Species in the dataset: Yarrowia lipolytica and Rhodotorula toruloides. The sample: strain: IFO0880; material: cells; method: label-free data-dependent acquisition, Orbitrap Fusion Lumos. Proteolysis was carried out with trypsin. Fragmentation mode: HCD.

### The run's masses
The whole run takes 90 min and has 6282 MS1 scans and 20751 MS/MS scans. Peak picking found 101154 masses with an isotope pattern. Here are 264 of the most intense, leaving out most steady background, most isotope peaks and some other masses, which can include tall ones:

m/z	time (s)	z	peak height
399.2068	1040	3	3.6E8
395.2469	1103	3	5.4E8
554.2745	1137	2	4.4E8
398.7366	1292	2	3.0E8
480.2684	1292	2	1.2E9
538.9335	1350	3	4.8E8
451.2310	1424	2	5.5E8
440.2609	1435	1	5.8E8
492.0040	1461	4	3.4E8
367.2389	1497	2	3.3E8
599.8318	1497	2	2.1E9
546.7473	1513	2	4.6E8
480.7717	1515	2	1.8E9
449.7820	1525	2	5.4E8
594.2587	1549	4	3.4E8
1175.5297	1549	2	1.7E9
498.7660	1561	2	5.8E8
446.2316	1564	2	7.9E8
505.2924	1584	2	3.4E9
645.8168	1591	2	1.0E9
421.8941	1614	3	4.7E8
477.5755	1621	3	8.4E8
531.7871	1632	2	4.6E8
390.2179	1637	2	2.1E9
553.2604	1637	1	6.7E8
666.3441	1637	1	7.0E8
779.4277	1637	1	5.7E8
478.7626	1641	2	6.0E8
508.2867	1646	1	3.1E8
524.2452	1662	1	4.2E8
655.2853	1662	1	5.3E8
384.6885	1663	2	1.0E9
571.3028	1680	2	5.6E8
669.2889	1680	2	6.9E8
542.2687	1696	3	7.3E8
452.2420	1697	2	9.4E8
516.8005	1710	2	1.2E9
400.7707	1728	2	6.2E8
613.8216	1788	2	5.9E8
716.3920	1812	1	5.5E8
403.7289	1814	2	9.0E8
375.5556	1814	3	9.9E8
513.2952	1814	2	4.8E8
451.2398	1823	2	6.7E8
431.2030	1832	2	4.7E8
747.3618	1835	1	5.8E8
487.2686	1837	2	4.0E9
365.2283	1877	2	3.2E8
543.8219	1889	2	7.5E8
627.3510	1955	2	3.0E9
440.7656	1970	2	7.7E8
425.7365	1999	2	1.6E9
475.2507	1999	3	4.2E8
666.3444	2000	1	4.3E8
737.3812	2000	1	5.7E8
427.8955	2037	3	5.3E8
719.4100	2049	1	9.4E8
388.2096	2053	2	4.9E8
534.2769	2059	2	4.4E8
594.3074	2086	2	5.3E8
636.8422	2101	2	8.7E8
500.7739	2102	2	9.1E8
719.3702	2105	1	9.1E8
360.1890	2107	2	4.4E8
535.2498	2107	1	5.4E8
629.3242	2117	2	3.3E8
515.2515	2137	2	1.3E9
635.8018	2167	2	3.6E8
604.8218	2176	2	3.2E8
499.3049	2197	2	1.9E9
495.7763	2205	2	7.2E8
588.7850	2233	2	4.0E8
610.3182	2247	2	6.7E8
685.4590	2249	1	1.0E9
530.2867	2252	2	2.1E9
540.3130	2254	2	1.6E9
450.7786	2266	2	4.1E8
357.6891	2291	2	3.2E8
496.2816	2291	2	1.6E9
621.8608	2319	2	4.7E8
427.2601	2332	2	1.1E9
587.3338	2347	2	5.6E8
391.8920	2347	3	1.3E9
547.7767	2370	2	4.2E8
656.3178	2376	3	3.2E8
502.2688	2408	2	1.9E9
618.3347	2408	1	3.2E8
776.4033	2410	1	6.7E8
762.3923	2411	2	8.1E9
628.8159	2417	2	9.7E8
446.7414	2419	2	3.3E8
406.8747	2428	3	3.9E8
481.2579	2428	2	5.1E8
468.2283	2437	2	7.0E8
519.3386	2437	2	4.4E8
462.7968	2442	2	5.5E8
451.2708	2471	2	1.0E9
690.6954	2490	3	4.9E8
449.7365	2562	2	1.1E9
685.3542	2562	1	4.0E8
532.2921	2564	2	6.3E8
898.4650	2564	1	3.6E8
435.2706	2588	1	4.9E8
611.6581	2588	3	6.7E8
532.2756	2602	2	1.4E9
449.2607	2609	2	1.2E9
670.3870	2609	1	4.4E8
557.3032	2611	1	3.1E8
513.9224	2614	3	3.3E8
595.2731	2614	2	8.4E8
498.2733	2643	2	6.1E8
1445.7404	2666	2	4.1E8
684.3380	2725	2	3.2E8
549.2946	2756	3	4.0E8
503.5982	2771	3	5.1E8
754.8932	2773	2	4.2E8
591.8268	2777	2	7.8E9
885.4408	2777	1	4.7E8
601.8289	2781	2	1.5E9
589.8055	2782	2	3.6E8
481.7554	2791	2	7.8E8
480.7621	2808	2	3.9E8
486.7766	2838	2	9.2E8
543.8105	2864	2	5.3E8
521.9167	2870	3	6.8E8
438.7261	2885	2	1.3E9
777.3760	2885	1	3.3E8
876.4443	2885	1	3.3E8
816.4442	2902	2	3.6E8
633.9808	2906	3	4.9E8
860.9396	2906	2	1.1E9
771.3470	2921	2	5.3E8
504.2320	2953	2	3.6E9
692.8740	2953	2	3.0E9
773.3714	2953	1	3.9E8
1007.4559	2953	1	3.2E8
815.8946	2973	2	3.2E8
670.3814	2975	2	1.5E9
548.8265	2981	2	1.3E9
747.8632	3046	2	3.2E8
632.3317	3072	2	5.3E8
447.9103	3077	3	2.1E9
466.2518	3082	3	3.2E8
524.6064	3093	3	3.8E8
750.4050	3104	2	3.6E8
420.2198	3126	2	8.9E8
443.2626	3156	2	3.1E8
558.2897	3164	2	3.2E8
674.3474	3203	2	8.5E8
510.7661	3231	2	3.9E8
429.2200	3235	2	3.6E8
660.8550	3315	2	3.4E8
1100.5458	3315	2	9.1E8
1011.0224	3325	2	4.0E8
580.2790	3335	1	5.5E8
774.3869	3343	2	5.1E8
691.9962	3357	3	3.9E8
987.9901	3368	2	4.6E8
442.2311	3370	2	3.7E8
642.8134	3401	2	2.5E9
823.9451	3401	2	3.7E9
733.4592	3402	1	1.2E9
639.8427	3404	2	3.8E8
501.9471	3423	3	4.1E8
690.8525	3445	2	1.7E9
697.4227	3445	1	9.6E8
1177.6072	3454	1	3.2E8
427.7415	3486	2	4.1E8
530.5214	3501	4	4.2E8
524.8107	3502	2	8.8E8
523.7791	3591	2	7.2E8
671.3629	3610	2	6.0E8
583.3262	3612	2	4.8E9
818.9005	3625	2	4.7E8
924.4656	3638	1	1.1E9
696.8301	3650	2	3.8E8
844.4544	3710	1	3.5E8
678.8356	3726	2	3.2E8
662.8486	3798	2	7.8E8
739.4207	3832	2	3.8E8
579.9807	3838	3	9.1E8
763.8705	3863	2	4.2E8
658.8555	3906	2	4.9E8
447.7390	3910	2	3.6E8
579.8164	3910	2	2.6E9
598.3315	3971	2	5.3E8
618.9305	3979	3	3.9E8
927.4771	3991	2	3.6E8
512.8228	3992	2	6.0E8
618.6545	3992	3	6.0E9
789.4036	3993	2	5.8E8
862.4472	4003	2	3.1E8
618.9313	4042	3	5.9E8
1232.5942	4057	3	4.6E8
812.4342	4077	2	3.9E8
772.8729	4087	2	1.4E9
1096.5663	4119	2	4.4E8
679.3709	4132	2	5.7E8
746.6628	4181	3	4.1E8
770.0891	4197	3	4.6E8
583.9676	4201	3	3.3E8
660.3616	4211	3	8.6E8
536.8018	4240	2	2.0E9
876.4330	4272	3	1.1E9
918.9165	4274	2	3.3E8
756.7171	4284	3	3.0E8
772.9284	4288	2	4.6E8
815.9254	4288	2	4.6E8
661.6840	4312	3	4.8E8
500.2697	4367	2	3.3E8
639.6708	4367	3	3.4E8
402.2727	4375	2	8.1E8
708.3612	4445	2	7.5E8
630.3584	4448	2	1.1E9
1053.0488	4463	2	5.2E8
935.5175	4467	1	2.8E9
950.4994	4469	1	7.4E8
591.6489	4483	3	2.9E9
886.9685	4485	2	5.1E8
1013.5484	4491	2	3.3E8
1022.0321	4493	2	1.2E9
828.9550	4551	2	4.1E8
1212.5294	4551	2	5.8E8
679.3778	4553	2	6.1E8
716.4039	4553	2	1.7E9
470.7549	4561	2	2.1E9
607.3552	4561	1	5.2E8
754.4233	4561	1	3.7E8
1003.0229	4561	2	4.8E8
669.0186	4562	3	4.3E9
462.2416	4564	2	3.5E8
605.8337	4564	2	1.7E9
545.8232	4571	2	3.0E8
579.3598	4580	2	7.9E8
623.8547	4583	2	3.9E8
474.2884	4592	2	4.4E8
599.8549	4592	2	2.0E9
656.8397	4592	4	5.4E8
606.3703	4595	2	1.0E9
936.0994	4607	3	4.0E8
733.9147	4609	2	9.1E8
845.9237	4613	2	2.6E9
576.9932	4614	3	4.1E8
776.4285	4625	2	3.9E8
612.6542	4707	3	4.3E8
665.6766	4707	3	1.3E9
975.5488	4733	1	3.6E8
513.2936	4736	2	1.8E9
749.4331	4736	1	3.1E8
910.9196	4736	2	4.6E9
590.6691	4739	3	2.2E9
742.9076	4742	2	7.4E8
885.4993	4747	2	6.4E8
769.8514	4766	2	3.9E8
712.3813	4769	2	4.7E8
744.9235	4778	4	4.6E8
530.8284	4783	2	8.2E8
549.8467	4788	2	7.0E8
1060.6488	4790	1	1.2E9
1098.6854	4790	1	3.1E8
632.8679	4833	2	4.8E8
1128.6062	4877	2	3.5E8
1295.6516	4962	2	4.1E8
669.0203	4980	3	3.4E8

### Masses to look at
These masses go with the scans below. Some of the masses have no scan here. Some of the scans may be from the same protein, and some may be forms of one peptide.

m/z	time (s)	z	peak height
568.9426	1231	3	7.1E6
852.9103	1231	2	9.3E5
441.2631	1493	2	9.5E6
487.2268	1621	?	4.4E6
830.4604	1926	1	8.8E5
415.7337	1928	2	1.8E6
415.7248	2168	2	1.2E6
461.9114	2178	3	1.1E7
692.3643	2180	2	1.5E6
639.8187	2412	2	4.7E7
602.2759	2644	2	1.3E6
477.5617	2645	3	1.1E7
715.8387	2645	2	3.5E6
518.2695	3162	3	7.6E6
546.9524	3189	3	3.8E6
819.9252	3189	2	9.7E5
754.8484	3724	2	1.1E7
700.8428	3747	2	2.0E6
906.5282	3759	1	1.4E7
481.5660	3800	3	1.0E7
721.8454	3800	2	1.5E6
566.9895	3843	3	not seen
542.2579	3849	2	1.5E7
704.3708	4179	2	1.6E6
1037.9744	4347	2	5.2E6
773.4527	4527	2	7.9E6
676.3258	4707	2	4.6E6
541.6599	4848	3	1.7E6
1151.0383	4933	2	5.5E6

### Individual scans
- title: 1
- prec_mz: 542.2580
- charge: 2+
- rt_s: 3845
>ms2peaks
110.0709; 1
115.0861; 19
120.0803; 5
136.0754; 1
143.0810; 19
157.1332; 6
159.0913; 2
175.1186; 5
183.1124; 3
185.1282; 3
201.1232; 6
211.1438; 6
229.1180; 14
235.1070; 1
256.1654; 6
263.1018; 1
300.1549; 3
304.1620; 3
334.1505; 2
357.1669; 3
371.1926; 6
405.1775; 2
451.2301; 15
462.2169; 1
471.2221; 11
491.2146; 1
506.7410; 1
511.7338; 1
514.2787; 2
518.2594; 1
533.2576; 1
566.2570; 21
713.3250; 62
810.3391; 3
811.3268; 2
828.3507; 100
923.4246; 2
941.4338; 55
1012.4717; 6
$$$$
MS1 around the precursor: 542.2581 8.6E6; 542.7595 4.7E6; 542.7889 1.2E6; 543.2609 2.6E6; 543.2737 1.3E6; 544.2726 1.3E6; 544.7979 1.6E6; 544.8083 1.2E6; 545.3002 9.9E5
Matched peaks: 175.1186 = y1 +R | 304.1620 = y2 +E | 451.2301 = y3 +F | 566.2570 = y4 +D | 713.3250 = y5 +F | 357.1669 = y5 2+ | 828.3507 = y6 +D | 941.4338 = y7 +L | 471.2221 = y7 2+ | 1012.4717 = y8 +A | 506.7410 = y8 2+ | 143.0810 = b2 +AA | 256.1654 = b3 +L | 371.1926 = b4 +D | 518.2594 = b5 +F | 810.3391 = y6-H2O | 811.3268 = y6-NH3 | 923.4246 = y7-H2O | 462.2169 = y7-H2O 2+ | 115.0861 = a2 | 533.2576 = precursor-H2O 2+ | 157.1332 = internal AL-CO | 185.1282 = internal AL | 201.1232 = internal LD-CO | 229.1180 = internal LD | 235.1070 = internal DF-CO | 263.1018 = internal DF | 300.1549 = internal ALD | 491.2146 = internal LDFD | 120.0803 = immonium F
What it could be:
1) AALDFDFER (0.99)

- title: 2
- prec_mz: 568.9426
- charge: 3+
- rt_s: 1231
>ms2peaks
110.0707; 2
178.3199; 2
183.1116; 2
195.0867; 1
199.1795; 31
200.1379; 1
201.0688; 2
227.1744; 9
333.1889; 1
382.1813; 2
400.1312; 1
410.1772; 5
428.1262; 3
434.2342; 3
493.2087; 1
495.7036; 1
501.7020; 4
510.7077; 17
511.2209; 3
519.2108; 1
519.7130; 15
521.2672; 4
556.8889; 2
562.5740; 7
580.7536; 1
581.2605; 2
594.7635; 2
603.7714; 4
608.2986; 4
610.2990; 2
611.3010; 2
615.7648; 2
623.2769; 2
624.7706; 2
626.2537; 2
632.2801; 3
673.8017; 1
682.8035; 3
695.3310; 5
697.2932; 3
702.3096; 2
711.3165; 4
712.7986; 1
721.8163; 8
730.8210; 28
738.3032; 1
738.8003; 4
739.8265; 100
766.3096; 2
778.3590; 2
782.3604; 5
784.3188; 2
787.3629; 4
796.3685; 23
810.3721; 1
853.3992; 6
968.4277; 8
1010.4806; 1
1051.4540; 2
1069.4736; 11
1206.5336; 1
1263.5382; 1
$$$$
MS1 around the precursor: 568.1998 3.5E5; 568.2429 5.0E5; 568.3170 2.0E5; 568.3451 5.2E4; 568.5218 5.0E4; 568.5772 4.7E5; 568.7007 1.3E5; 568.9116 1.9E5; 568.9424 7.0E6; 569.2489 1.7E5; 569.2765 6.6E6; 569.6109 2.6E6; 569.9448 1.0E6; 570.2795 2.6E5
Matched peaks: 333.1889 = y3 +TGR | 434.2342 = y4 +T | 521.2672 = y5 +S | 608.2986 = y6 +S | 695.3310 = y7 +S | 782.3604 = y8 +S | 853.3992 = y9 +A | 968.4277 = y10 +D | 1069.4736 = y11 +T | 1206.5336 = y12 +H | 603.7714 = y12 2+ | 632.2801 = y13 2+ +G | 682.8035 = y14 2+ +T | 711.3165 = y15 2+ +G | 739.8265 = y16 2+ +G | 796.3685 = y17 2+ +L | 227.1744 = b2 +LL | 1010.4806 = b11 | 1051.4540 = y11-H2O | 594.7635 = y12-H2O 2+ | 623.2769 = y13-H2O 2+ | 673.8017 = y14-H2O 2+ | 702.3096 = y15-H2O 2+ | 730.8210 = y16-H2O 2+ | 787.3629 = y17-H2O 2+ | 199.1795 = a2 | 195.0867 = internal GH | 110.0707 = immonium H
What it could be:
1) LLGGTGHTDASSSSTTGR (0.99)

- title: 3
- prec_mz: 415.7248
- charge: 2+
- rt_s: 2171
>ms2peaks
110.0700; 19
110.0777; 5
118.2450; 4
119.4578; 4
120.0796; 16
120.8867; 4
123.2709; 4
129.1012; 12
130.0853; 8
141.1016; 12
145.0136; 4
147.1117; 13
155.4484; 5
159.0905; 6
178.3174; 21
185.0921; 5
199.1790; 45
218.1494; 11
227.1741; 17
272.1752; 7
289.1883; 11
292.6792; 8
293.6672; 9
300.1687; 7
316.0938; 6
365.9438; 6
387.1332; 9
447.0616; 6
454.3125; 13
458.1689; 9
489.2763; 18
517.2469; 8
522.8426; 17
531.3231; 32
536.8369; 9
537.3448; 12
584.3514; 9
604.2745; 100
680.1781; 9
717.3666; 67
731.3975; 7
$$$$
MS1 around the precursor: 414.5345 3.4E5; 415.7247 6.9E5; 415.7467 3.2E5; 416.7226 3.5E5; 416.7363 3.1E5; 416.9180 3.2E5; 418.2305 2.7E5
Matched peaks: 147.1117 = y1 +K | 218.1494 = y2 +A | 289.1883 = y3 +A | 517.2469 = y4 +C[+125.0477] | 604.2745 = y5 +S | 717.3666 = y6 +L | 227.1741 = b2 +IL | 129.1012 = y1-H2O | 130.0853 = y1-NH3 | 199.1790 = a2 | 316.0938 = internal SC[+125.0477] | 387.1332 = internal SC[+125.0477]A | 458.1689 = internal SC[+125.0477]AA
What it could be:
1) ILSC[+125.0477]AAK (0.99)

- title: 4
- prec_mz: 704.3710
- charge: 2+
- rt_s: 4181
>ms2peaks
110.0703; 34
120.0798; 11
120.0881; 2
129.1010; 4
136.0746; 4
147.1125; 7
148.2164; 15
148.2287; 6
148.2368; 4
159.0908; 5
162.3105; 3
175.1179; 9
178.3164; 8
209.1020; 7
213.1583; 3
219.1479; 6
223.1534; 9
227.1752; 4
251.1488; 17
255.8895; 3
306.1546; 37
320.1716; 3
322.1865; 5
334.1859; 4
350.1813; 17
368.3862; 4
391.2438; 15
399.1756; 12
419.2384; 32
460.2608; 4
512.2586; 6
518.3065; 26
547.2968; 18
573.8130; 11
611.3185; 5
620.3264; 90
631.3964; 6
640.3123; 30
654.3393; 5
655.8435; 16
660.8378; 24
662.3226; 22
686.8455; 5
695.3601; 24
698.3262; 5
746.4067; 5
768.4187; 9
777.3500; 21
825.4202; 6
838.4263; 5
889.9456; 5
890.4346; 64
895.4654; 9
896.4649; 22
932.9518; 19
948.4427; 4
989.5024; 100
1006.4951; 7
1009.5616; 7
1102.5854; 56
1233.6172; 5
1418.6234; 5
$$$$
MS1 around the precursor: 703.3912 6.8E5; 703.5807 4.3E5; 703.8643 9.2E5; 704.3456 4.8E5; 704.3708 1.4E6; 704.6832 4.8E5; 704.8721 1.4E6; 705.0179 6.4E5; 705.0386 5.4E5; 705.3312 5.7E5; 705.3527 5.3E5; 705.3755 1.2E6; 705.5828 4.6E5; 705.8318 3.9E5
Matched peaks: 175.1179 = y1 +R | 460.2608 = y3 +WV | 547.2968 = y4 +S | 662.3226 = y5 +D | 777.3500 = y6 +D | 890.4346 = y7 +I | 989.5024 = y8 +V | 1102.5854 = y9 +L | 620.3264 = y10 2+ +H | 655.8435 = y11 2+ +A | 306.1546 = b3 +PAH | 419.2384 = b4 +L | 518.3065 = b5 +V | 631.3964 = b6 +I | 1233.6172 = b11 | 611.3185 = y10-H2O 2+ | 391.2438 = a4 | 695.3601 = precursor-H2O 2+ | 209.1020 = internal AH | 213.1583 = internal LV | 223.1534 = internal HL-CO | 251.1488 = internal HL | 322.1865 = internal AHL | 110.0703 = immonium H | 159.0908 = immonium W
What it could be:
1) PAHLVIDDSWVR (0.99)

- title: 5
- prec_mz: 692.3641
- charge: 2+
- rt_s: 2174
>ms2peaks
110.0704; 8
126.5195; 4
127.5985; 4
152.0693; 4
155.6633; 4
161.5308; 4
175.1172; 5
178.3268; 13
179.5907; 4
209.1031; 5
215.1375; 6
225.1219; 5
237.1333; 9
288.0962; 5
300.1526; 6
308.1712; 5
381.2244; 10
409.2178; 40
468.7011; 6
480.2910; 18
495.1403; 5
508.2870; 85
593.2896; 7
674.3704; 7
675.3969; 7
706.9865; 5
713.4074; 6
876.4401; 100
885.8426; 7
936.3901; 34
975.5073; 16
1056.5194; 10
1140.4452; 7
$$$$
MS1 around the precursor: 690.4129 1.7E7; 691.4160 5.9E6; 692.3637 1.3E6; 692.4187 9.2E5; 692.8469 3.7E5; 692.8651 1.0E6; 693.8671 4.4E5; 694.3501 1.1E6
Matched peaks: 175.1172 = y1 +R | 593.2896 = y5 | 876.4401 = y8 +PSV | 975.5073 = y9 +V | 409.2178 = b4 | 508.2870 = b5 +V | 381.2244 = a4 | 480.2910 = a5 | 209.1031 = internal AH | 237.1333 = internal HV | 308.1712 = internal AHV | 110.0704 = immonium H
What it could be:
1) SLAHVPSVTESTR (0.90)

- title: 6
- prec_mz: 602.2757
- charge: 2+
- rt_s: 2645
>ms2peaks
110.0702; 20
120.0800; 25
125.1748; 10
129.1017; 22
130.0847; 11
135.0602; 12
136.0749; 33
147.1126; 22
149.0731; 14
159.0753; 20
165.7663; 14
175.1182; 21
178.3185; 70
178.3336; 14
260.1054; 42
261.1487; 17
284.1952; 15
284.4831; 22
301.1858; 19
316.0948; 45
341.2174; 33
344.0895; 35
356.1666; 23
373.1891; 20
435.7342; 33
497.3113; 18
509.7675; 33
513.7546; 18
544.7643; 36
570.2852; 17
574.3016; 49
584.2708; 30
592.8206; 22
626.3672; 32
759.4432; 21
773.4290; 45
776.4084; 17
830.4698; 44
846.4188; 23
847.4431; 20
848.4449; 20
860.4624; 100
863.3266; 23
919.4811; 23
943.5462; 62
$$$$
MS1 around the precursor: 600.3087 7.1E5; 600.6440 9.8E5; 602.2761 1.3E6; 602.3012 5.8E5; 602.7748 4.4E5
Matched peaks: 147.1126 = y1 +K | 341.2174 = y3 +PP | 497.3113 = y4 +R | 626.3672 = y5 +E | 773.4290 = y6 +F | 860.4624 = y7 +S | 544.7643 = y8 2+ +C[+125.0477] | 344.0895 = b2 +DC[+125.0477] | 863.3266 = b6 | 129.1017 = y1-H2O | 130.0847 = y1-NH3 | 316.0948 = a2 | 120.0800 = immonium F
What it could be:
1) DC[+125.0477]SFERPPK (0.99)

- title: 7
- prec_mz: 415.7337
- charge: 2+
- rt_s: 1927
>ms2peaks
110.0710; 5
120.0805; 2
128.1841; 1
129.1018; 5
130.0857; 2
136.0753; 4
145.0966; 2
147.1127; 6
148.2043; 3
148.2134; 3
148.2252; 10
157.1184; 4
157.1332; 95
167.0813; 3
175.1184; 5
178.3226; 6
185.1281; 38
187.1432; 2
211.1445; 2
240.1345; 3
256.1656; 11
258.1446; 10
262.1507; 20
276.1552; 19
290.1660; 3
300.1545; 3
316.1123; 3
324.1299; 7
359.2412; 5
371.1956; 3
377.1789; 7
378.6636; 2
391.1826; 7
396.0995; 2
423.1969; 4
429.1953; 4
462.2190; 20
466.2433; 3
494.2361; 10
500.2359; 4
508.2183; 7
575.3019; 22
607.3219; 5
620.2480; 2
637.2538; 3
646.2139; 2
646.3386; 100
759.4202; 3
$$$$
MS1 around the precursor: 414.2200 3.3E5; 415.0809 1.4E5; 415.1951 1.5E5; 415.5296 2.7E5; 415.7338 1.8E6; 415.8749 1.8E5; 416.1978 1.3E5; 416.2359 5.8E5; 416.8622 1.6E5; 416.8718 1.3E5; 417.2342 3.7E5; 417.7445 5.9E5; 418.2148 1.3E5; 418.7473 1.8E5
Matched peaks: 147.1127 = y1 +K | 276.1552 = y2 +E | 391.1826 = y3 +D | 462.2190 = y4 +A | 575.3019 = y5 +L | 646.3386 = y6 +A | 759.4202 = y7 +L | 185.1281 = b2 +AL | 256.1656 = b3 +A | 129.1018 = y1-H2O | 130.0857 = y1-NH3 | 258.1446 = y2-H2O | 157.1332 = a2 | 300.1545 = internal LAD | 316.1123 = internal ADE | 429.1953 = internal LADE
What it could be:
1) ALALADEK (0.99)

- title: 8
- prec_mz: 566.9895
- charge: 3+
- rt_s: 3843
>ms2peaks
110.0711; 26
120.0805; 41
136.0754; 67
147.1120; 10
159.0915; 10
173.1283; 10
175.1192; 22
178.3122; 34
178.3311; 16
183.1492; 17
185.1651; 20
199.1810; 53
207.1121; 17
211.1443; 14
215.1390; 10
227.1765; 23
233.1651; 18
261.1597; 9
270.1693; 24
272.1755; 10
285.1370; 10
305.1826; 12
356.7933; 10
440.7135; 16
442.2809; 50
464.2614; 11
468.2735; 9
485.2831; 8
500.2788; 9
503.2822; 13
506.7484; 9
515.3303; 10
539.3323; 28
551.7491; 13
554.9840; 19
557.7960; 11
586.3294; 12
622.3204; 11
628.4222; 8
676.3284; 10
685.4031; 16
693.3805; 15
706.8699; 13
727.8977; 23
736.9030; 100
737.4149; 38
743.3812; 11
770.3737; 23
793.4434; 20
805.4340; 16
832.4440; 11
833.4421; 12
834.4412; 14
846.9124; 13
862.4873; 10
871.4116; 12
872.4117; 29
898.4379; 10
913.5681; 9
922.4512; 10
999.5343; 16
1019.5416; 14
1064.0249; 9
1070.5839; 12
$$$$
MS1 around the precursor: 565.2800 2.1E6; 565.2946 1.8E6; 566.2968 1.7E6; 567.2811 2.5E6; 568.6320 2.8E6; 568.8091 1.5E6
Matched peaks: 175.1192 = y1 +R | 862.4873 = y8 | 999.5343 = y9 +H | 500.2788 = y9 2+ | 1070.5839 = y10 +A | 693.3805 = y13 2+ +TLT | 736.9030 = y14 2+ +S | 793.4434 = y15 2+ +L | 227.1765 = b2 +LL | 727.8977 = y14-H2O 2+ | 199.1810 = a2 | 110.0711 = immonium H
What it could be:
1) LLSTLTAHTGVIMSVR (0.90)

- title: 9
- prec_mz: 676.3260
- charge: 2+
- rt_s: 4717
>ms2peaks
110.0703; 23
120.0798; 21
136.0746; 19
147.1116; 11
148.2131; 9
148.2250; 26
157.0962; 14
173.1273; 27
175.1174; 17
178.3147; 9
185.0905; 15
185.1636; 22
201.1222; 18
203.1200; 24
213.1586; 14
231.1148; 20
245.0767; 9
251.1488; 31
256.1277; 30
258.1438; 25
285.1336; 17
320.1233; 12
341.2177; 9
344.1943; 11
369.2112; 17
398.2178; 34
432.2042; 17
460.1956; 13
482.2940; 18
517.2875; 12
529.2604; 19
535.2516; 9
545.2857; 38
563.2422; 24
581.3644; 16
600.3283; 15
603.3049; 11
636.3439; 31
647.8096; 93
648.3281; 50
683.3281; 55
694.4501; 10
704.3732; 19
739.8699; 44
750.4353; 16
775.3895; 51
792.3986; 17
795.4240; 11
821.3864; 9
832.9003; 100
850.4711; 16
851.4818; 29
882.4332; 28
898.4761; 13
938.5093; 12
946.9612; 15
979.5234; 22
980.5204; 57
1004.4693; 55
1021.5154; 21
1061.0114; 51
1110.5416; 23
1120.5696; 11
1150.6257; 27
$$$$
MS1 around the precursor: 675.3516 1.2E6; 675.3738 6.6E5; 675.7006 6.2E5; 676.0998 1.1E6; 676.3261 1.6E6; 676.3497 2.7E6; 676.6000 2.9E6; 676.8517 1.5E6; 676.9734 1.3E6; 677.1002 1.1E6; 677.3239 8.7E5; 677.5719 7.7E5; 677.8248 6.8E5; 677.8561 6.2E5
Matched peaks: no assignments
What it could be: no confident match

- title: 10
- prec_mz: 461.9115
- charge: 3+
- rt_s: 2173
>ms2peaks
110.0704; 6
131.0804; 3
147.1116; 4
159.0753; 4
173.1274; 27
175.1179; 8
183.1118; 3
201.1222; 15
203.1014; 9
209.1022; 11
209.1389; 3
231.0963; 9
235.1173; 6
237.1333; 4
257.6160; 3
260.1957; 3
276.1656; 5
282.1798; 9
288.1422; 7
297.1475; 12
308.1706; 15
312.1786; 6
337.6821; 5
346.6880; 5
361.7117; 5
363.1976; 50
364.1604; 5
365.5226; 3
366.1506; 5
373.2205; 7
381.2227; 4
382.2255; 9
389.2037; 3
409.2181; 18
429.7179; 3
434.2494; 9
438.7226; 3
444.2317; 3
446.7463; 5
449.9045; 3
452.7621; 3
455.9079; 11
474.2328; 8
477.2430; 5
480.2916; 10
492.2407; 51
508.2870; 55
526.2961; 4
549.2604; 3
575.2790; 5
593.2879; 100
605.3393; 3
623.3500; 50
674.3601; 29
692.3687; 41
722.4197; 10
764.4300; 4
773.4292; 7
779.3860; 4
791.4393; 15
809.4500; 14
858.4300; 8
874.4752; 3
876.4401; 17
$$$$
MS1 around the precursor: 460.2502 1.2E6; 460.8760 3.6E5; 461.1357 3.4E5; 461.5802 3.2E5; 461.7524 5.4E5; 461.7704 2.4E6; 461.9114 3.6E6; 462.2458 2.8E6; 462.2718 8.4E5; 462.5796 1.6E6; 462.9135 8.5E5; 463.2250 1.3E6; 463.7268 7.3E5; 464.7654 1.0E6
Same neutral mass as scan 5, at another charge and at about the same time. Recurring here: scan 5's b4, b5, y1, y5 and y8.
Matched peaks: 175.1179 = y1 +R | 276.1656 = y2 +T | 363.1976 = y3 +S | 492.2407 = y4 +E | 593.2879 = y5 +T | 297.1475 = y5 2+ | 779.3860 = y7 +SV | 876.4401 = y8 +P | 438.7226 = y8 2+ | 201.1222 = b2 +SL | 409.2181 = b4 +AH | 508.2870 = b5 +V | 605.3393 = b6 +P | 692.3687 = b7 +S | 346.6880 = b7 2+ | 791.4393 = b8 +V | 446.7463 = b9 2+ +T | 474.2328 = y4-H2O | 575.2790 = y5-H2O | 288.1422 = y5-H2O 2+ | 858.4300 = y8-H2O | 429.7179 = y8-H2O 2+ | 183.1118 = b2-H2O | 674.3601 = b7-H2O | 337.6821 = b7-H2O 2+ | 773.4292 = b8-H2O | 874.4752 = b9-H2O | 173.1274 = a2 | 381.2227 = a4 | 480.2916 = a5 | 455.9079 = precursor-H2O 3+ | 203.1014 = internal TE-CO | 209.1022 = internal AH | 209.1389 = internal HV-CO | 231.0963 = internal TE | 237.1333 = internal HV | 308.1706 = internal AHV | 110.0704 = immonium H
What it could be:
1) SLAHVPSVTESTR (0.99)

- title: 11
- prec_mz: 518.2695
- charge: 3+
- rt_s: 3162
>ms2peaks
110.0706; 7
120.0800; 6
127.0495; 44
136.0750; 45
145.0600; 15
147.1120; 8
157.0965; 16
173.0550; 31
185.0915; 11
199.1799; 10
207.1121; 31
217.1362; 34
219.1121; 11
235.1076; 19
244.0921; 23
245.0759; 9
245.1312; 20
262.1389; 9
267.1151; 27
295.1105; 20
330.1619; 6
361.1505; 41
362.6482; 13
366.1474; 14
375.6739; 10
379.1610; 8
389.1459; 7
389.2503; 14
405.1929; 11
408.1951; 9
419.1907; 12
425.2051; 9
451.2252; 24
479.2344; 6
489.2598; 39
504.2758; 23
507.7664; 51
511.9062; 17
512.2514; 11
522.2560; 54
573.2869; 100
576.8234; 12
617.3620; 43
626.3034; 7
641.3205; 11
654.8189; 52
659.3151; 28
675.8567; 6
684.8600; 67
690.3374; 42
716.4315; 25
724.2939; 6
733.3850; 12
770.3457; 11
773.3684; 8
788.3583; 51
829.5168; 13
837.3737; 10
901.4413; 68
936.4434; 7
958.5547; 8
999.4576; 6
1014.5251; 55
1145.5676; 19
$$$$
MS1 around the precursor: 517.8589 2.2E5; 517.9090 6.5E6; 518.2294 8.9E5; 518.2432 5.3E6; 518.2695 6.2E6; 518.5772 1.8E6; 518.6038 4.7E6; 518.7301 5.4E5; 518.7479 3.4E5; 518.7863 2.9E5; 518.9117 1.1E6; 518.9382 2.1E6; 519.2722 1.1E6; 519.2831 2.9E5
Matched peaks: 389.2503 = y3 +TLR | 504.2758 = y4 +D | 617.3620 = y5 +L | 716.4315 = y6 +V | 829.5168 = y7 +L | 958.5547 = y8 +E | 576.8234 = y10 2+ +GH | 684.8600 = y12 2+ +SE | 733.3850 = y13 2+ +P | 489.2598 = y13 3+ | 185.0915 = b2 +SP | 724.2939 = b7 | 362.6482 = b7 2+ | 837.3737 = b8 +L | 419.1907 = b8 2+ | 936.4434 = b9 +V | 675.8567 = y12-H2O 2+ | 157.0965 = a2 | 110.0706 = immonium H
What it could be:
1) SPSEGHELVLDTLR (0.99)
Probably co-isolated: GDAYMLIEHPYDK, charge 3, m/z 517.91; its peaks: 147.1120 = y1 | 173.0550 = b2 | 244.0921 = b3 | 262.1389 = y2 | 425.2051 = y3 | 522.2560 = y4 | 659.3151 = y5 | 788.3583 = y6 | 901.4413 = y7 | 1014.5251 = y8 | 1145.5676 = y9

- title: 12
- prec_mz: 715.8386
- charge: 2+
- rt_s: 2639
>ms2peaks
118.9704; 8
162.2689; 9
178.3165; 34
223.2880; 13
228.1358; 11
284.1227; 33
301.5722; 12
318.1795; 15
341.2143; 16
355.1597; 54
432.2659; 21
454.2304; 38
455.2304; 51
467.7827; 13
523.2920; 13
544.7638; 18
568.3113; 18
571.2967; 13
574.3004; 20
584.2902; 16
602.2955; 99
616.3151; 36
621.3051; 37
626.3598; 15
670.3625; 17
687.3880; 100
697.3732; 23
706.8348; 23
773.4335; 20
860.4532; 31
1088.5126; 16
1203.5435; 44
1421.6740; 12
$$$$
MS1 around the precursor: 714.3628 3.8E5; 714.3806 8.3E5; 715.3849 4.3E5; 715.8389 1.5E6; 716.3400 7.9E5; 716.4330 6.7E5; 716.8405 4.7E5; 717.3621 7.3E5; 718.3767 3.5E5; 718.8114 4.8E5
Relative to scan 6, the neutral mass is about 227.13 Da heavier. The two peak together, so the shorter may have broken off the longer in the ion source. The peaks in common include scan 6's y3, y5, y6, y7 and y8 2+.
Matched peaks: 341.2143 = y3 +PPK | 626.3598 = y5 +ER | 773.4335 = y6 +F | 860.4532 = y7 +S | 1088.5126 = y8 +C[+125.0477] | 544.7638 = y8 2+ | 1203.5435 = y9 +D | 228.1358 = b3 +AGV | 706.8348 = precursor-H2O 2+
What it could be:
1) AGVDC[+125.0477]SFERPPK (0.99)

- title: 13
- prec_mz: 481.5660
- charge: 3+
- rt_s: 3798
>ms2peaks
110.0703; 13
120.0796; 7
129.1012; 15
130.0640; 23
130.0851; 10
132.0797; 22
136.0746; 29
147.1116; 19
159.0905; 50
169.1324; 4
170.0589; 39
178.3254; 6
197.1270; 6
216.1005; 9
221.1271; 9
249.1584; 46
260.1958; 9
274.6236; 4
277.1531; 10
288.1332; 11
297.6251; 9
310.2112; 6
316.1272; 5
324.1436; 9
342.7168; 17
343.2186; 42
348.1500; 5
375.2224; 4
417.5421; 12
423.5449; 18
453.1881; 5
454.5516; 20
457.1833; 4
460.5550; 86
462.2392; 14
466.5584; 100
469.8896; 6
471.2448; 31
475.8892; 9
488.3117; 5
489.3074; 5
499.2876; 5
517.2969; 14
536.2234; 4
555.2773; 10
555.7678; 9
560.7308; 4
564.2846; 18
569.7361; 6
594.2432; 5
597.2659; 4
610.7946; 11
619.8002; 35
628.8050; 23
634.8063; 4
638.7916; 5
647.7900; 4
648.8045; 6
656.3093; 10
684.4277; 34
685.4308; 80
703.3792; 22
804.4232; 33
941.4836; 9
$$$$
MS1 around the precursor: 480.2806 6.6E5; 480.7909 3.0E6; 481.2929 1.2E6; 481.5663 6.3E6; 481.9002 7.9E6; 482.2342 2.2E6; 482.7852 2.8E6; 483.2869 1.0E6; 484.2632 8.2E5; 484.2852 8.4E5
Matched peaks: 147.1116 = y1 +K | 260.1958 = y2 +L | 517.2969 = y4 +EQ | 703.3792 = y5 +W | 804.4232 = y6 +T | 941.4836 = y7 +H | 471.2448 = y7 2+ | 564.2846 = y8 2+ +W | 628.8050 = y9 2+ +E | 316.1272 = b2 +WE | 129.1012 = y1-H2O | 130.0851 = y1-NH3 | 499.2876 = y4-H2O | 462.2392 = y7-H2O 2+ | 555.2773 = y8-H2O 2+ | 555.7678 = y8-NH3 2+ | 619.8002 = y9-H2O 2+ | 288.1332 = a2 | 475.8892 = precursor-NH3 3+ | 453.1881 = internal EWH | 110.0703 = immonium H | 159.0905 = immonium W
What it could be:
1) WEWHTWEQLK (0.99)

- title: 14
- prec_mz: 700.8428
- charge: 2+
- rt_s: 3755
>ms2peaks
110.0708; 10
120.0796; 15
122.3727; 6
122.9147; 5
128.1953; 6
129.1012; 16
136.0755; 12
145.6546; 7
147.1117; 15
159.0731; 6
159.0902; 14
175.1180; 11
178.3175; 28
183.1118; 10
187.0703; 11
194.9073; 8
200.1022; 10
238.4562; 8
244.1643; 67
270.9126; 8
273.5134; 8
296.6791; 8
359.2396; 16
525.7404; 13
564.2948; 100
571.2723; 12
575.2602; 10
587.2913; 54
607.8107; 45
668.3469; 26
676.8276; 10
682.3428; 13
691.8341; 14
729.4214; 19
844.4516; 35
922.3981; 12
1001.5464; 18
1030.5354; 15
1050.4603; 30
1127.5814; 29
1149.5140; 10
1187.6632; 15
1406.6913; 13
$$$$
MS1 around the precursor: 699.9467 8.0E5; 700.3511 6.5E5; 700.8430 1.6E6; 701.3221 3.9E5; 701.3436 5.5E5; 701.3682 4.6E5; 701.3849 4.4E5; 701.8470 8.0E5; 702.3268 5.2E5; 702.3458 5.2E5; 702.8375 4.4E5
Matched peaks: 175.1180 = y1 +R | 359.2396 = y3 +AL | 729.4214 = y6 +QEI | 844.4516 = y7 +D | 1030.5354 = y8 +W | 1127.5814 = y9 +P | 564.2948 = y9 2+ | 607.8107 = y10 2+ +S | 187.0703 = b2 +GE | 691.8341 = precursor-H2O 2+ | 159.0902 = immonium W
What it could be:
1) GESPWDQEIALR (0.98)

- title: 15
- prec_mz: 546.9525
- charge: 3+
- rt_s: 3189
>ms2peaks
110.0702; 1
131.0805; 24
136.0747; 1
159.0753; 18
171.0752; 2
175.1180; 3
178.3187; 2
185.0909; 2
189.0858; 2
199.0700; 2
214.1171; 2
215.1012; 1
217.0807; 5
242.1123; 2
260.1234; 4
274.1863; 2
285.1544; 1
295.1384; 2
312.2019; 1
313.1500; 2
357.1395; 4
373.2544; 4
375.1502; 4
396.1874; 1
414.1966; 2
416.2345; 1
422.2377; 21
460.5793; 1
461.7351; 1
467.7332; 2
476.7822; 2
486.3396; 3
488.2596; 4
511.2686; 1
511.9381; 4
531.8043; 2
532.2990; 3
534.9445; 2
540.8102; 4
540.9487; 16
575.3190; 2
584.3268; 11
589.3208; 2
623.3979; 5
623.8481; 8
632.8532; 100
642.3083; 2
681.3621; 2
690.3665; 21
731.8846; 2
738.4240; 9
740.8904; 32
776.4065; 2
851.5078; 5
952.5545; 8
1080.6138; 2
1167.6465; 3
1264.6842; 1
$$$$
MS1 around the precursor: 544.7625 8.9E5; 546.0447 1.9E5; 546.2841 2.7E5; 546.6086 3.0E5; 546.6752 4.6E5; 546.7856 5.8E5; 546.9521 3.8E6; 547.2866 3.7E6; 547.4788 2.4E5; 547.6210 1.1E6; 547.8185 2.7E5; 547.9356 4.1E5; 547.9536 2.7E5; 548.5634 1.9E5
Matched peaks: 175.1180 = y1 +R | 274.1863 = y2 +V | 373.2544 = y3 +V | 486.3396 = y4 +I | 623.3979 = y5 +H | 312.2019 = y5 2+ | 738.4240 = y6 +D | 851.5078 = y7 +I | 952.5545 = y8 +T | 476.7822 = y8 2+ | 1080.6138 = y9 +Q | 540.8102 = y9 2+ | 1167.6465 = y10 +S | 584.3268 = y10 2+ | 632.8532 = y11 2+ +P | 690.3665 = y12 2+ +D | 460.5793 = y12 3+ | 740.8904 = y13 2+ +T | 776.4065 = y14 2+ +A | 159.0753 = b2 +SA | 260.1234 = b3 +T | 375.1502 = b4 +D | 531.8043 = y9-H2O 2+ | 532.2990 = y9-NH3 2+ | 575.3190 = y10-H2O 2+ | 623.8481 = y11-H2O 2+ | 681.3621 = y12-H2O 2+ | 731.8846 = y13-H2O 2+ | 242.1123 = b3-H2O | 357.1395 = b4-H2O | 131.0805 = a2 | 540.9487 = precursor-H2O 3+ | 185.0909 = internal PS | 189.0858 = internal TD-CO | 199.0700 = internal TD-H2O | 217.0807 = internal TD | 295.1384 = internal PSQ-H2O | 313.1500 = internal PSQ | 414.1966 = internal PSQT | 642.3083 = internal PSQTID | 110.0702 = immonium H
What it could be:
1) SATDPSQTIDHIVVR (0.99)

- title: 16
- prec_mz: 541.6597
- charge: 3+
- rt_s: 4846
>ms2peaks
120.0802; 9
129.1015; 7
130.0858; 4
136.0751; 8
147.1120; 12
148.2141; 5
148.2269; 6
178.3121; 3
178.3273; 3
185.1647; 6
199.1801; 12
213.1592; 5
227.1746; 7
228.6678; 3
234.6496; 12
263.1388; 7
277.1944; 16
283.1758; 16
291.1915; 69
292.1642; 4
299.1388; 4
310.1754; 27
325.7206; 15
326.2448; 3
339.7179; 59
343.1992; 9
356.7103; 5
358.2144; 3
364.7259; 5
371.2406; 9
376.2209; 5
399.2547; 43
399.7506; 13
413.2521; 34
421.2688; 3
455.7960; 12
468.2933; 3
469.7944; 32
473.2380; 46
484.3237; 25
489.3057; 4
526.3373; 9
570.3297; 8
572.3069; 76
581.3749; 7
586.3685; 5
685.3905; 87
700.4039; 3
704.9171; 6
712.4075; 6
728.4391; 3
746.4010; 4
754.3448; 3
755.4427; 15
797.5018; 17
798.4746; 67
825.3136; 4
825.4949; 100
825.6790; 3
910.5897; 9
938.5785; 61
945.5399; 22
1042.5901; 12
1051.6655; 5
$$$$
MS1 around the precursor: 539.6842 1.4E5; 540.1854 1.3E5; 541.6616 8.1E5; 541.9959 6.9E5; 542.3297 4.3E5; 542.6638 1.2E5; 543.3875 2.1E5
Matched peaks: 147.1120 = y1 +K | 310.1754 = y2 +Y | 473.2380 = y3 +Y | 572.3069 = y4 +V | 685.3905 = y5 +I | 343.1992 = y5 2+ | 798.4746 = y6 +L | 945.5399 = y7 +F | 1042.5901 = y8 +P | 570.3297 = y9 2+ +P | 704.9171 = y11 2+ +RL | 755.4427 = y12 2+ +T | 371.2406 = b3 +ITR | 484.3237 = b4 +L | 581.3749 = b5 +P | 291.1915 = b5 2+ | 339.7179 = b6 2+ +P | 825.4949 = b7 +F | 413.2521 = b7 2+ | 938.5785 = b8 +L | 469.7944 = b8 2+ | 1051.6655 = b9 +I | 526.3373 = b9 2+ | 129.1015 = y1-H2O | 130.0858 = y1-NH3 | 292.1642 = y2-H2O | 797.5018 = a7 | 910.5897 = a8 | 185.1647 = internal IV-CO | 199.1801 = internal LI-CO | 213.1592 = internal IV | 227.1746 = internal LI | 263.1388 = internal VY | 326.2448 = internal LIV | 358.2144 = internal PFL | 376.2209 = internal IVY | 468.2933 = internal TRLP | 489.3057 = internal LIVY | 120.0802 = immonium F | 136.0751 = immonium Y
What it could be:
1) ITRLPPFLIVYYK (0.99)

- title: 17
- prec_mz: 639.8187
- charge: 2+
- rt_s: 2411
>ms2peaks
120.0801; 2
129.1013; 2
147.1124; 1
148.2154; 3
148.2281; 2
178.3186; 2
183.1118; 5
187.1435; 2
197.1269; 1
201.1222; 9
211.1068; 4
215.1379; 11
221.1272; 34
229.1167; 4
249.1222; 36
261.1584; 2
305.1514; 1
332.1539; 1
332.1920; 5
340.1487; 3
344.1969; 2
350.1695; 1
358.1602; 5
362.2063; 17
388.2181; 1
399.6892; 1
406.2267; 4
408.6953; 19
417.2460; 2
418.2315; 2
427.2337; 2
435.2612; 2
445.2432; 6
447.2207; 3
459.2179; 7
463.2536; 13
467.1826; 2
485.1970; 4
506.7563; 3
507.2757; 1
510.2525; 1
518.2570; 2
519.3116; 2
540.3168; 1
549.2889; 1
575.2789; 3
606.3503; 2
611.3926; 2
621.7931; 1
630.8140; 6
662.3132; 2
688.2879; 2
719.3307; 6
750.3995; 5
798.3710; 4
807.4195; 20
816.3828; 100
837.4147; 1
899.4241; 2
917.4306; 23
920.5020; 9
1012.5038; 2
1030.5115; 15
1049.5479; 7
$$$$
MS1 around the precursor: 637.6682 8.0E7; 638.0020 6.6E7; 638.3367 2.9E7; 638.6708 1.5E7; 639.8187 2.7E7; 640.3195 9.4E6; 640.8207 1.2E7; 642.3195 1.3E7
Matched peaks: 147.1124 = y1 +K | 261.1584 = y3 +GG | 332.1920 = y4 +A | 447.2207 = y5 +D | 518.2570 = y6 +A | 575.2789 = y7 +G | 662.3132 = y8 +S | 719.3307 = y9 +G | 816.3828 = y10 +P | 408.6953 = y10 2+ | 917.4306 = y11 +T | 459.2179 = y11 2+ | 1030.5115 = y12 +L | 249.1222 = b2 +TF | 362.2063 = b3 +L | 463.2536 = b4 +T | 129.1013 = y1-H2O | 798.3710 = y10-H2O | 399.6892 = y10-H2O 2+ | 899.4241 = y11-H2O | 1012.5038 = y12-H2O | 506.7563 = y12-H2O 2+ | 344.1969 = b3-H2O | 445.2432 = b4-H2O | 221.1272 = a2 | 435.2612 = a4 | 630.8140 = precursor-H2O 2+ | 187.1435 = internal LT-CO | 197.1269 = internal LT-H2O | 215.1379 = internal LT | 485.1970 = internal PGSGAD | 120.0801 = immonium F
What it could be:
1) TFLTPGSGADAGGK (0.99)

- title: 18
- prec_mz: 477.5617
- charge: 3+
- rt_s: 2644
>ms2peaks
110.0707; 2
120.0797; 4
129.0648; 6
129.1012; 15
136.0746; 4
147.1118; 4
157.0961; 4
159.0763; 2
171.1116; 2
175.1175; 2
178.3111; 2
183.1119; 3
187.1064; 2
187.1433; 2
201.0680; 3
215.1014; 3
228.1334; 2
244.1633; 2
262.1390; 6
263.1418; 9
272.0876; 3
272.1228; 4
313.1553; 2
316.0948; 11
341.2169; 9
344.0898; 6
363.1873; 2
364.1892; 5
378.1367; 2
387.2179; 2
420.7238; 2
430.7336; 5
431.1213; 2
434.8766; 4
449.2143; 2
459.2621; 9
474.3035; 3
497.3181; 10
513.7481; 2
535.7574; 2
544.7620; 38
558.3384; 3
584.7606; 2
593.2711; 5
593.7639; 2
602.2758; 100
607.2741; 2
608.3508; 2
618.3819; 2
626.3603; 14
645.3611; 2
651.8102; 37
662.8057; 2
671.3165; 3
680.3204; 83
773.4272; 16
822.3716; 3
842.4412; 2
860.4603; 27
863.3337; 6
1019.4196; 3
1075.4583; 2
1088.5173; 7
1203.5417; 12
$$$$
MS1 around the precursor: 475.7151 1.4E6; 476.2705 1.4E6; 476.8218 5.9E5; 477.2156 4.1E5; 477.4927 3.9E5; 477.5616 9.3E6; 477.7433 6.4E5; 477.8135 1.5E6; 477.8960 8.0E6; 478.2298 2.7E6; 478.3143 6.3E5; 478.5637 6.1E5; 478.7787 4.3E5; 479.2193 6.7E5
The same neutral mass as scan 12, in a different charge state and at about the same time. Recurring here: that scan's b3, y3, y5, y6, y7, y8, y8 2+ and y9.
Matched peaks: 147.1118 = y1 +K | 244.1633 = y2 +P | 341.2169 = y3 +P | 171.1116 = y3 2+ | 497.3181 = y4 +R | 626.3603 = y5 +E | 773.4272 = y6 +F | 387.2179 = y6 2+ | 860.4603 = y7 +S | 430.7336 = y7 2+ | 1088.5173 = y8 +C[+125.0477] | 544.7620 = y8 2+ | 1203.5417 = y9 +D | 602.2758 = y9 2+ | 651.8102 = y10 2+ +V | 434.8766 = y10 3+ | 680.3204 = y11 2+ +G | 129.0648 = b2 +AG | 228.1334 = b3 +V | 129.1012 = y1-H2O | 608.3508 = y5-H2O | 535.7574 = y8-H2O 2+ | 593.2711 = y9-H2O 2+ | 593.7639 = y9-NH3 2+ | 671.3165 = y11-H2O 2+ | 157.0961 = internal GV | 187.1064 = internal VD-CO | 215.1014 = internal VD | 272.1228 = internal GVD | 316.0948 = internal C[+125.0477]S | 344.0898 = internal DC[+125.0477] | 431.1213 = internal DC[+125.0477]S | 120.0797 = immonium F
What it could be:
1) AGVDC[+125.0477]SFERPPK (0.99)

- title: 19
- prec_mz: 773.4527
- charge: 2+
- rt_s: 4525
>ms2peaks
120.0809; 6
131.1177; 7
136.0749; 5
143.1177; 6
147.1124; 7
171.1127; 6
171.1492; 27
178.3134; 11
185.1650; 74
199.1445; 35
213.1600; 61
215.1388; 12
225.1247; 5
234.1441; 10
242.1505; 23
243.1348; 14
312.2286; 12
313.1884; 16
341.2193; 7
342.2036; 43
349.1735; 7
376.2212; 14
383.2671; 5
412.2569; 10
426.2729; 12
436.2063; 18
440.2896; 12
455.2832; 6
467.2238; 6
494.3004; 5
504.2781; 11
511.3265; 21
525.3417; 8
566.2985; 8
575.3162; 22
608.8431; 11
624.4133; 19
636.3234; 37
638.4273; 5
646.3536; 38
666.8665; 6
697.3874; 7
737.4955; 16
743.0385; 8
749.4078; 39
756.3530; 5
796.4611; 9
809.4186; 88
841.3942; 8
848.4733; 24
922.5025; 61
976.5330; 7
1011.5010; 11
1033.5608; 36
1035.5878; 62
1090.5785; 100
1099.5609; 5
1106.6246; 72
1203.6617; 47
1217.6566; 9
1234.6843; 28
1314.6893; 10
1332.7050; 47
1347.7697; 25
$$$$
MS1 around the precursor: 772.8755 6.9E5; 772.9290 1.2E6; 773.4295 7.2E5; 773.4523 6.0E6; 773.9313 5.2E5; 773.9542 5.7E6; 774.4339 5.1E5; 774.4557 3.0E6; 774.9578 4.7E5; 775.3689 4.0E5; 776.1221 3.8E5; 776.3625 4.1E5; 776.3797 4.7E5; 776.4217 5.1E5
Matched peaks: 147.1124 = y1 +K | 376.2212 = y3 +TQ | 504.2781 = y4 +Q | 575.3162 = y5 +A | 646.3536 = y6 +A | 809.4186 = y7 +Y | 922.5025 = y8 +L | 1035.5878 = y9 +L | 1106.6246 = y10 +A | 1234.6843 = y11 +Q | 1347.7697 = y12 +I | 199.1445 = b2 +VV | 312.2286 = b3 +I | 440.2896 = b4 +Q | 511.3265 = b5 +A | 624.4133 = b6 +L | 737.4955 = b7 +L | 1217.6566 = y11-NH3 | 608.8431 = y11-H2O 2+ | 494.3004 = b5-NH3 | 171.1492 = a2 | 242.1505 = internal IQ | 313.1884 = internal IQA | 341.2193 = internal VIQ | 412.2569 = internal VIQA | 426.2729 = internal IQAL | 136.0749 = immonium Y
What it could be:
1) VVIQALLYAAQTQK (0.99)
Probably co-isolated: VIELGGQVLSLSDSK, charge 2, m/z 772.93; its peaks: 213.1600 = b2 | 234.1441 = y2 | 342.2036 = b3 | 349.1735 = y3 | 436.2063 = y4 | 636.3234 = y6 | 697.3874 = b7 | 749.4078 = y7 | 796.4611 = b8 | 848.4733 = y8 | 976.5330 = y9 | 1033.5608 = y10 | 1090.5785 = y11 | 1203.6617 = y12 | 1332.7050 = y13

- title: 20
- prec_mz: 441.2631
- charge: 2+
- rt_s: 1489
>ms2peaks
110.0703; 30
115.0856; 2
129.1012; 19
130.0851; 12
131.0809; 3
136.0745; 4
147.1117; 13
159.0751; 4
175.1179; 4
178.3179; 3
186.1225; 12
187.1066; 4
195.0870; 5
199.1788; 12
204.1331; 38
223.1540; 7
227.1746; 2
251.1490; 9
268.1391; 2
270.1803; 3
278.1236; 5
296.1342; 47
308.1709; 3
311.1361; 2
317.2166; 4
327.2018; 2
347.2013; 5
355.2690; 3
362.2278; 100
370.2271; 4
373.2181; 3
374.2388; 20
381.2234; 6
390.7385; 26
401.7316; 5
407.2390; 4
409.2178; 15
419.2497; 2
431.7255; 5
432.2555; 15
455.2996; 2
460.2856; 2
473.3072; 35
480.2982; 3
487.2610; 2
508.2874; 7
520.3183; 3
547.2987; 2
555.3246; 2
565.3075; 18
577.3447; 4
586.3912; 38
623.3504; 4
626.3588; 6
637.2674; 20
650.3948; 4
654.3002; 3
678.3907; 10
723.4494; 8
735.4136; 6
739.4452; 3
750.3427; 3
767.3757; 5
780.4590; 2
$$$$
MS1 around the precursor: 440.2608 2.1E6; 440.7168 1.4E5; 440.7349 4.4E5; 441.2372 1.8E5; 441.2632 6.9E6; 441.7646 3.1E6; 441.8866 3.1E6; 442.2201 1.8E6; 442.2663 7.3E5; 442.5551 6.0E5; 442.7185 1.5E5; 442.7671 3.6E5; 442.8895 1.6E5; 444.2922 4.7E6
Matched peaks: 147.1117 = y1 +K | 204.1331 = y2 +G | 317.2166 = y3 +I | 374.2388 = y4 +G | 473.3072 = y5 +V | 586.3912 = y6 +I | 723.4494 = y7 +H | 362.2278 = y7 2+ | 390.7385 = y8 2+ +G | 159.0751 = b2 +TG | 296.1342 = b3 +H | 409.2178 = b4 +I | 508.2874 = b5 +V | 565.3075 = b6 +G | 678.3907 = b7 +I | 735.4136 = b8 +G | 129.1012 = y1-H2O | 130.0851 = y1-NH3 | 186.1225 = y2-H2O | 187.1066 = y2-NH3 | 278.1236 = b3-H2O | 547.2987 = b6-H2O | 131.0809 = a2 | 268.1391 = a3 | 381.2234 = a4 | 650.3948 = a7 | 432.2555 = precursor-H2O 2+ | 195.0870 = internal GH | 223.1540 = internal HI-CO | 251.1490 = internal HI | 270.1803 = internal IVG | 308.1709 = internal GHI | 327.2018 = internal VGIG | 407.2390 = internal GHIV | 110.0703 = immonium H
What it could be:
1) TGHIVGIGK (0.99)

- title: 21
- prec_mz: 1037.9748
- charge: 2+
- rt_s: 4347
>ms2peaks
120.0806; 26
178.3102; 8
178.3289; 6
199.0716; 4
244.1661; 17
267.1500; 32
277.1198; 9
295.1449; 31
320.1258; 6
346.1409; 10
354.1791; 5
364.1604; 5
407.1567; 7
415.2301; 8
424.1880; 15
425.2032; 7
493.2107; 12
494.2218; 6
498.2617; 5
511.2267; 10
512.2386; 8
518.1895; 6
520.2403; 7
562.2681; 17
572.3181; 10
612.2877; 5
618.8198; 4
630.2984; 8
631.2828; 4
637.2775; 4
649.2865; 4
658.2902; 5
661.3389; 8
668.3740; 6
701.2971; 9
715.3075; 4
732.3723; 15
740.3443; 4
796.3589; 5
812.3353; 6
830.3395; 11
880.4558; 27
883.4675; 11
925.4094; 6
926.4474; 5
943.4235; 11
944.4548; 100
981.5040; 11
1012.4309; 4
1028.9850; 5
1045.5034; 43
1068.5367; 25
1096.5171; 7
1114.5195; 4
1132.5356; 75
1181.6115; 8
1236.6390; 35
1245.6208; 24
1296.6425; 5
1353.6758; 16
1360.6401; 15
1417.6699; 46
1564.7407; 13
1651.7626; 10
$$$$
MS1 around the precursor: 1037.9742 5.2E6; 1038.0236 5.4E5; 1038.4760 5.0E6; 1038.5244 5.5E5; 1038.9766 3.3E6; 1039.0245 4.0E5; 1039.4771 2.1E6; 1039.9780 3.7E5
Matched peaks: no assignments
What it could be: none found

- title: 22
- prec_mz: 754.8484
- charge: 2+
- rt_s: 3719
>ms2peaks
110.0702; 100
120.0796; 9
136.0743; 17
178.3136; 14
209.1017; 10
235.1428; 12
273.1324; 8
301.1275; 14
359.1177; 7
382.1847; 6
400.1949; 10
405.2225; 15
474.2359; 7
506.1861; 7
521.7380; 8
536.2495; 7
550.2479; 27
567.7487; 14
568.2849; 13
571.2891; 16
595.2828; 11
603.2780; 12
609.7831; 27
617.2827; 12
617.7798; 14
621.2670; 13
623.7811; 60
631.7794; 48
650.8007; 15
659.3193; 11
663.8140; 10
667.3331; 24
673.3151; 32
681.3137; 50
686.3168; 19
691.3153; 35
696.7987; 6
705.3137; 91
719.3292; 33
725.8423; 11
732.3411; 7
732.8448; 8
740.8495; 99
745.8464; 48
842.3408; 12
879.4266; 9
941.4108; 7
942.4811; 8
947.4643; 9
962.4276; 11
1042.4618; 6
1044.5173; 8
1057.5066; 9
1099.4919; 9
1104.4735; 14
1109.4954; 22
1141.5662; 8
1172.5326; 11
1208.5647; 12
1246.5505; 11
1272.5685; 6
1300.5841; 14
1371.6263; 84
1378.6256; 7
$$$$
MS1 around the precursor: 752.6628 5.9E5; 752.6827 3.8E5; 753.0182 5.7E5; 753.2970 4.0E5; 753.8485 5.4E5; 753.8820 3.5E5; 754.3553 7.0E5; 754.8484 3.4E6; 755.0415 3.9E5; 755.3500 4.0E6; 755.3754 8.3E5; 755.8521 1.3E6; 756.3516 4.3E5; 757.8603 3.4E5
Matched peaks: no assignments
What it could be: no confident match

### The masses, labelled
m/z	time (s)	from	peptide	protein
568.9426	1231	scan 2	LLGGTGHTDASSSSTTGR	Uncharacterized protein (A0A2T0A8D7)
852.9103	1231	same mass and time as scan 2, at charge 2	LLGGTGHTDASSSSTTGR	Uncharacterized protein (A0A2T0A8D7)
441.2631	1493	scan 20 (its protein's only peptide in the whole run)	TGHIVGIGK	urease (A0A0K3CR89) (rests on one peptide)
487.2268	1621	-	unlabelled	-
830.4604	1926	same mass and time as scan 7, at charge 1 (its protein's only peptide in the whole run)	ALALADEK	BY PROTMAP: gi|472584707|gb|EMS22293.1| Zn(2)-C7 fungal-type transcription factor [Rhodosporidium toruloides NP11] (A0A0K3CEU7) (rests on one peptide)
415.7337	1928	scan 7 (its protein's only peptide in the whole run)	ALALADEK	BY PROTMAP: gi|472584707|gb|EMS22293.1| Zn(2)-C7 fungal-type transcription factor [Rhodosporidium toruloides NP11] (A0A0K3CEU7) (rests on one peptide)
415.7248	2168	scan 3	ILSC[+125.0477]AAK	Uncharacterized protein (A0A2T0A8D7)
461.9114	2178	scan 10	SLAHVPSVTESTR	Uncharacterized protein (A0A2T0A8D7)
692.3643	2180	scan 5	SLAHVPSVTESTR	Uncharacterized protein (A0A2T0A8D7)
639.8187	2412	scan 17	TFLTPGSGADAGGK	Uncharacterized protein (A0A2T0A8D7)
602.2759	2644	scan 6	DC[+125.0477]SFERPPK	Uncharacterized protein (A0A2T0A8D7)
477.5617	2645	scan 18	AGVDC[+125.0477]SFERPPK	Uncharacterized protein (A0A2T0A8D7)
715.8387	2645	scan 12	AGVDC[+125.0477]SFERPPK	Uncharacterized protein (A0A2T0A8D7)
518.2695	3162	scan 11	SPSEGHELVLDTLR	Uncharacterized protein (A0A2T0A8D7)
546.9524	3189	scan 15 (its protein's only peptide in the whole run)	SATDPSQTIDHIVVR	Cytochrome P450 (A0A511K9A8) (rests on one peptide)
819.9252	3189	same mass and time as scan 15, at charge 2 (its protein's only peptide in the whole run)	SATDPSQTIDHIVVR	Cytochrome P450 (A0A511K9A8) (rests on one peptide)
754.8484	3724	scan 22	unlabelled	-
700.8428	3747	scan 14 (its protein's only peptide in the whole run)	GESPWDQEIALR	Glycosyltransferase family 17 protein (A0A2T0A6Y4) (rests on one peptide)
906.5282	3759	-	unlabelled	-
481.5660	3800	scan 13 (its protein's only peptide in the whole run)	WEWHTWEQLK	BY PROTMAP: gi|342320478|gb|EGU12418.1| putative NUDIX domain [Rhodotorula glutinis ATCC 204091] (A0A0K3CLE0) (rests on one peptide)
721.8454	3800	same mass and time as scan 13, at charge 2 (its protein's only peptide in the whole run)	WEWHTWEQLK	BY PROTMAP: gi|342320478|gb|EGU12418.1| putative NUDIX domain [Rhodotorula glutinis ATCC 204091] (A0A0K3CLE0) (rests on one peptide)
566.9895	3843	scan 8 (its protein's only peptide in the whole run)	LLSTLTAHTGVIMSVR	Protein HIR (A0A0K3CGS3) (rests on one peptide)
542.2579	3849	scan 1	AALDFDFER	Spindle pole body protein (A0A2T0ABF9)
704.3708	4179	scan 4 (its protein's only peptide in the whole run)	PAHLVIDDSWVR	Subtelomeric hrmA-associated cluster protein AFUB-079030/YDR124W-like helical bundle domain-containing protein (A0A0K3CI95) (rests on one peptide)
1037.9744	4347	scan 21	unlabelled	-
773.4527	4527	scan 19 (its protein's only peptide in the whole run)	VVIQALLYAAQTQK	Translation initiation factor eIF2B subunit alpha (A0A0K3CHT7) (rests on one peptide)
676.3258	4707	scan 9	unlabelled	-
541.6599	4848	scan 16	ITRLPPFLIVYYK	Spindle pole body protein (A0A2T0ABF9)
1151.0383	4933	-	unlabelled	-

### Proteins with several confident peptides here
- Scans 1 and 16: 2 peptides of Spindle pole body protein (AAT19DRAFT_14361, A0A2T0ABF9). These scans cover residues 230-238 and 551-563 of its 717 residues.
- Scans 2, 3, 5, 6, 10, 11, 12, 17 and 18: 7 peptides of Uncharacterized protein (AAT19DRAFT_14635, A0A2T0A8D7). These scans cover residues 144-155, 551-563, 860-873, 1053-1066, 1097-1114 and 1124-1130 of its 1241 residues.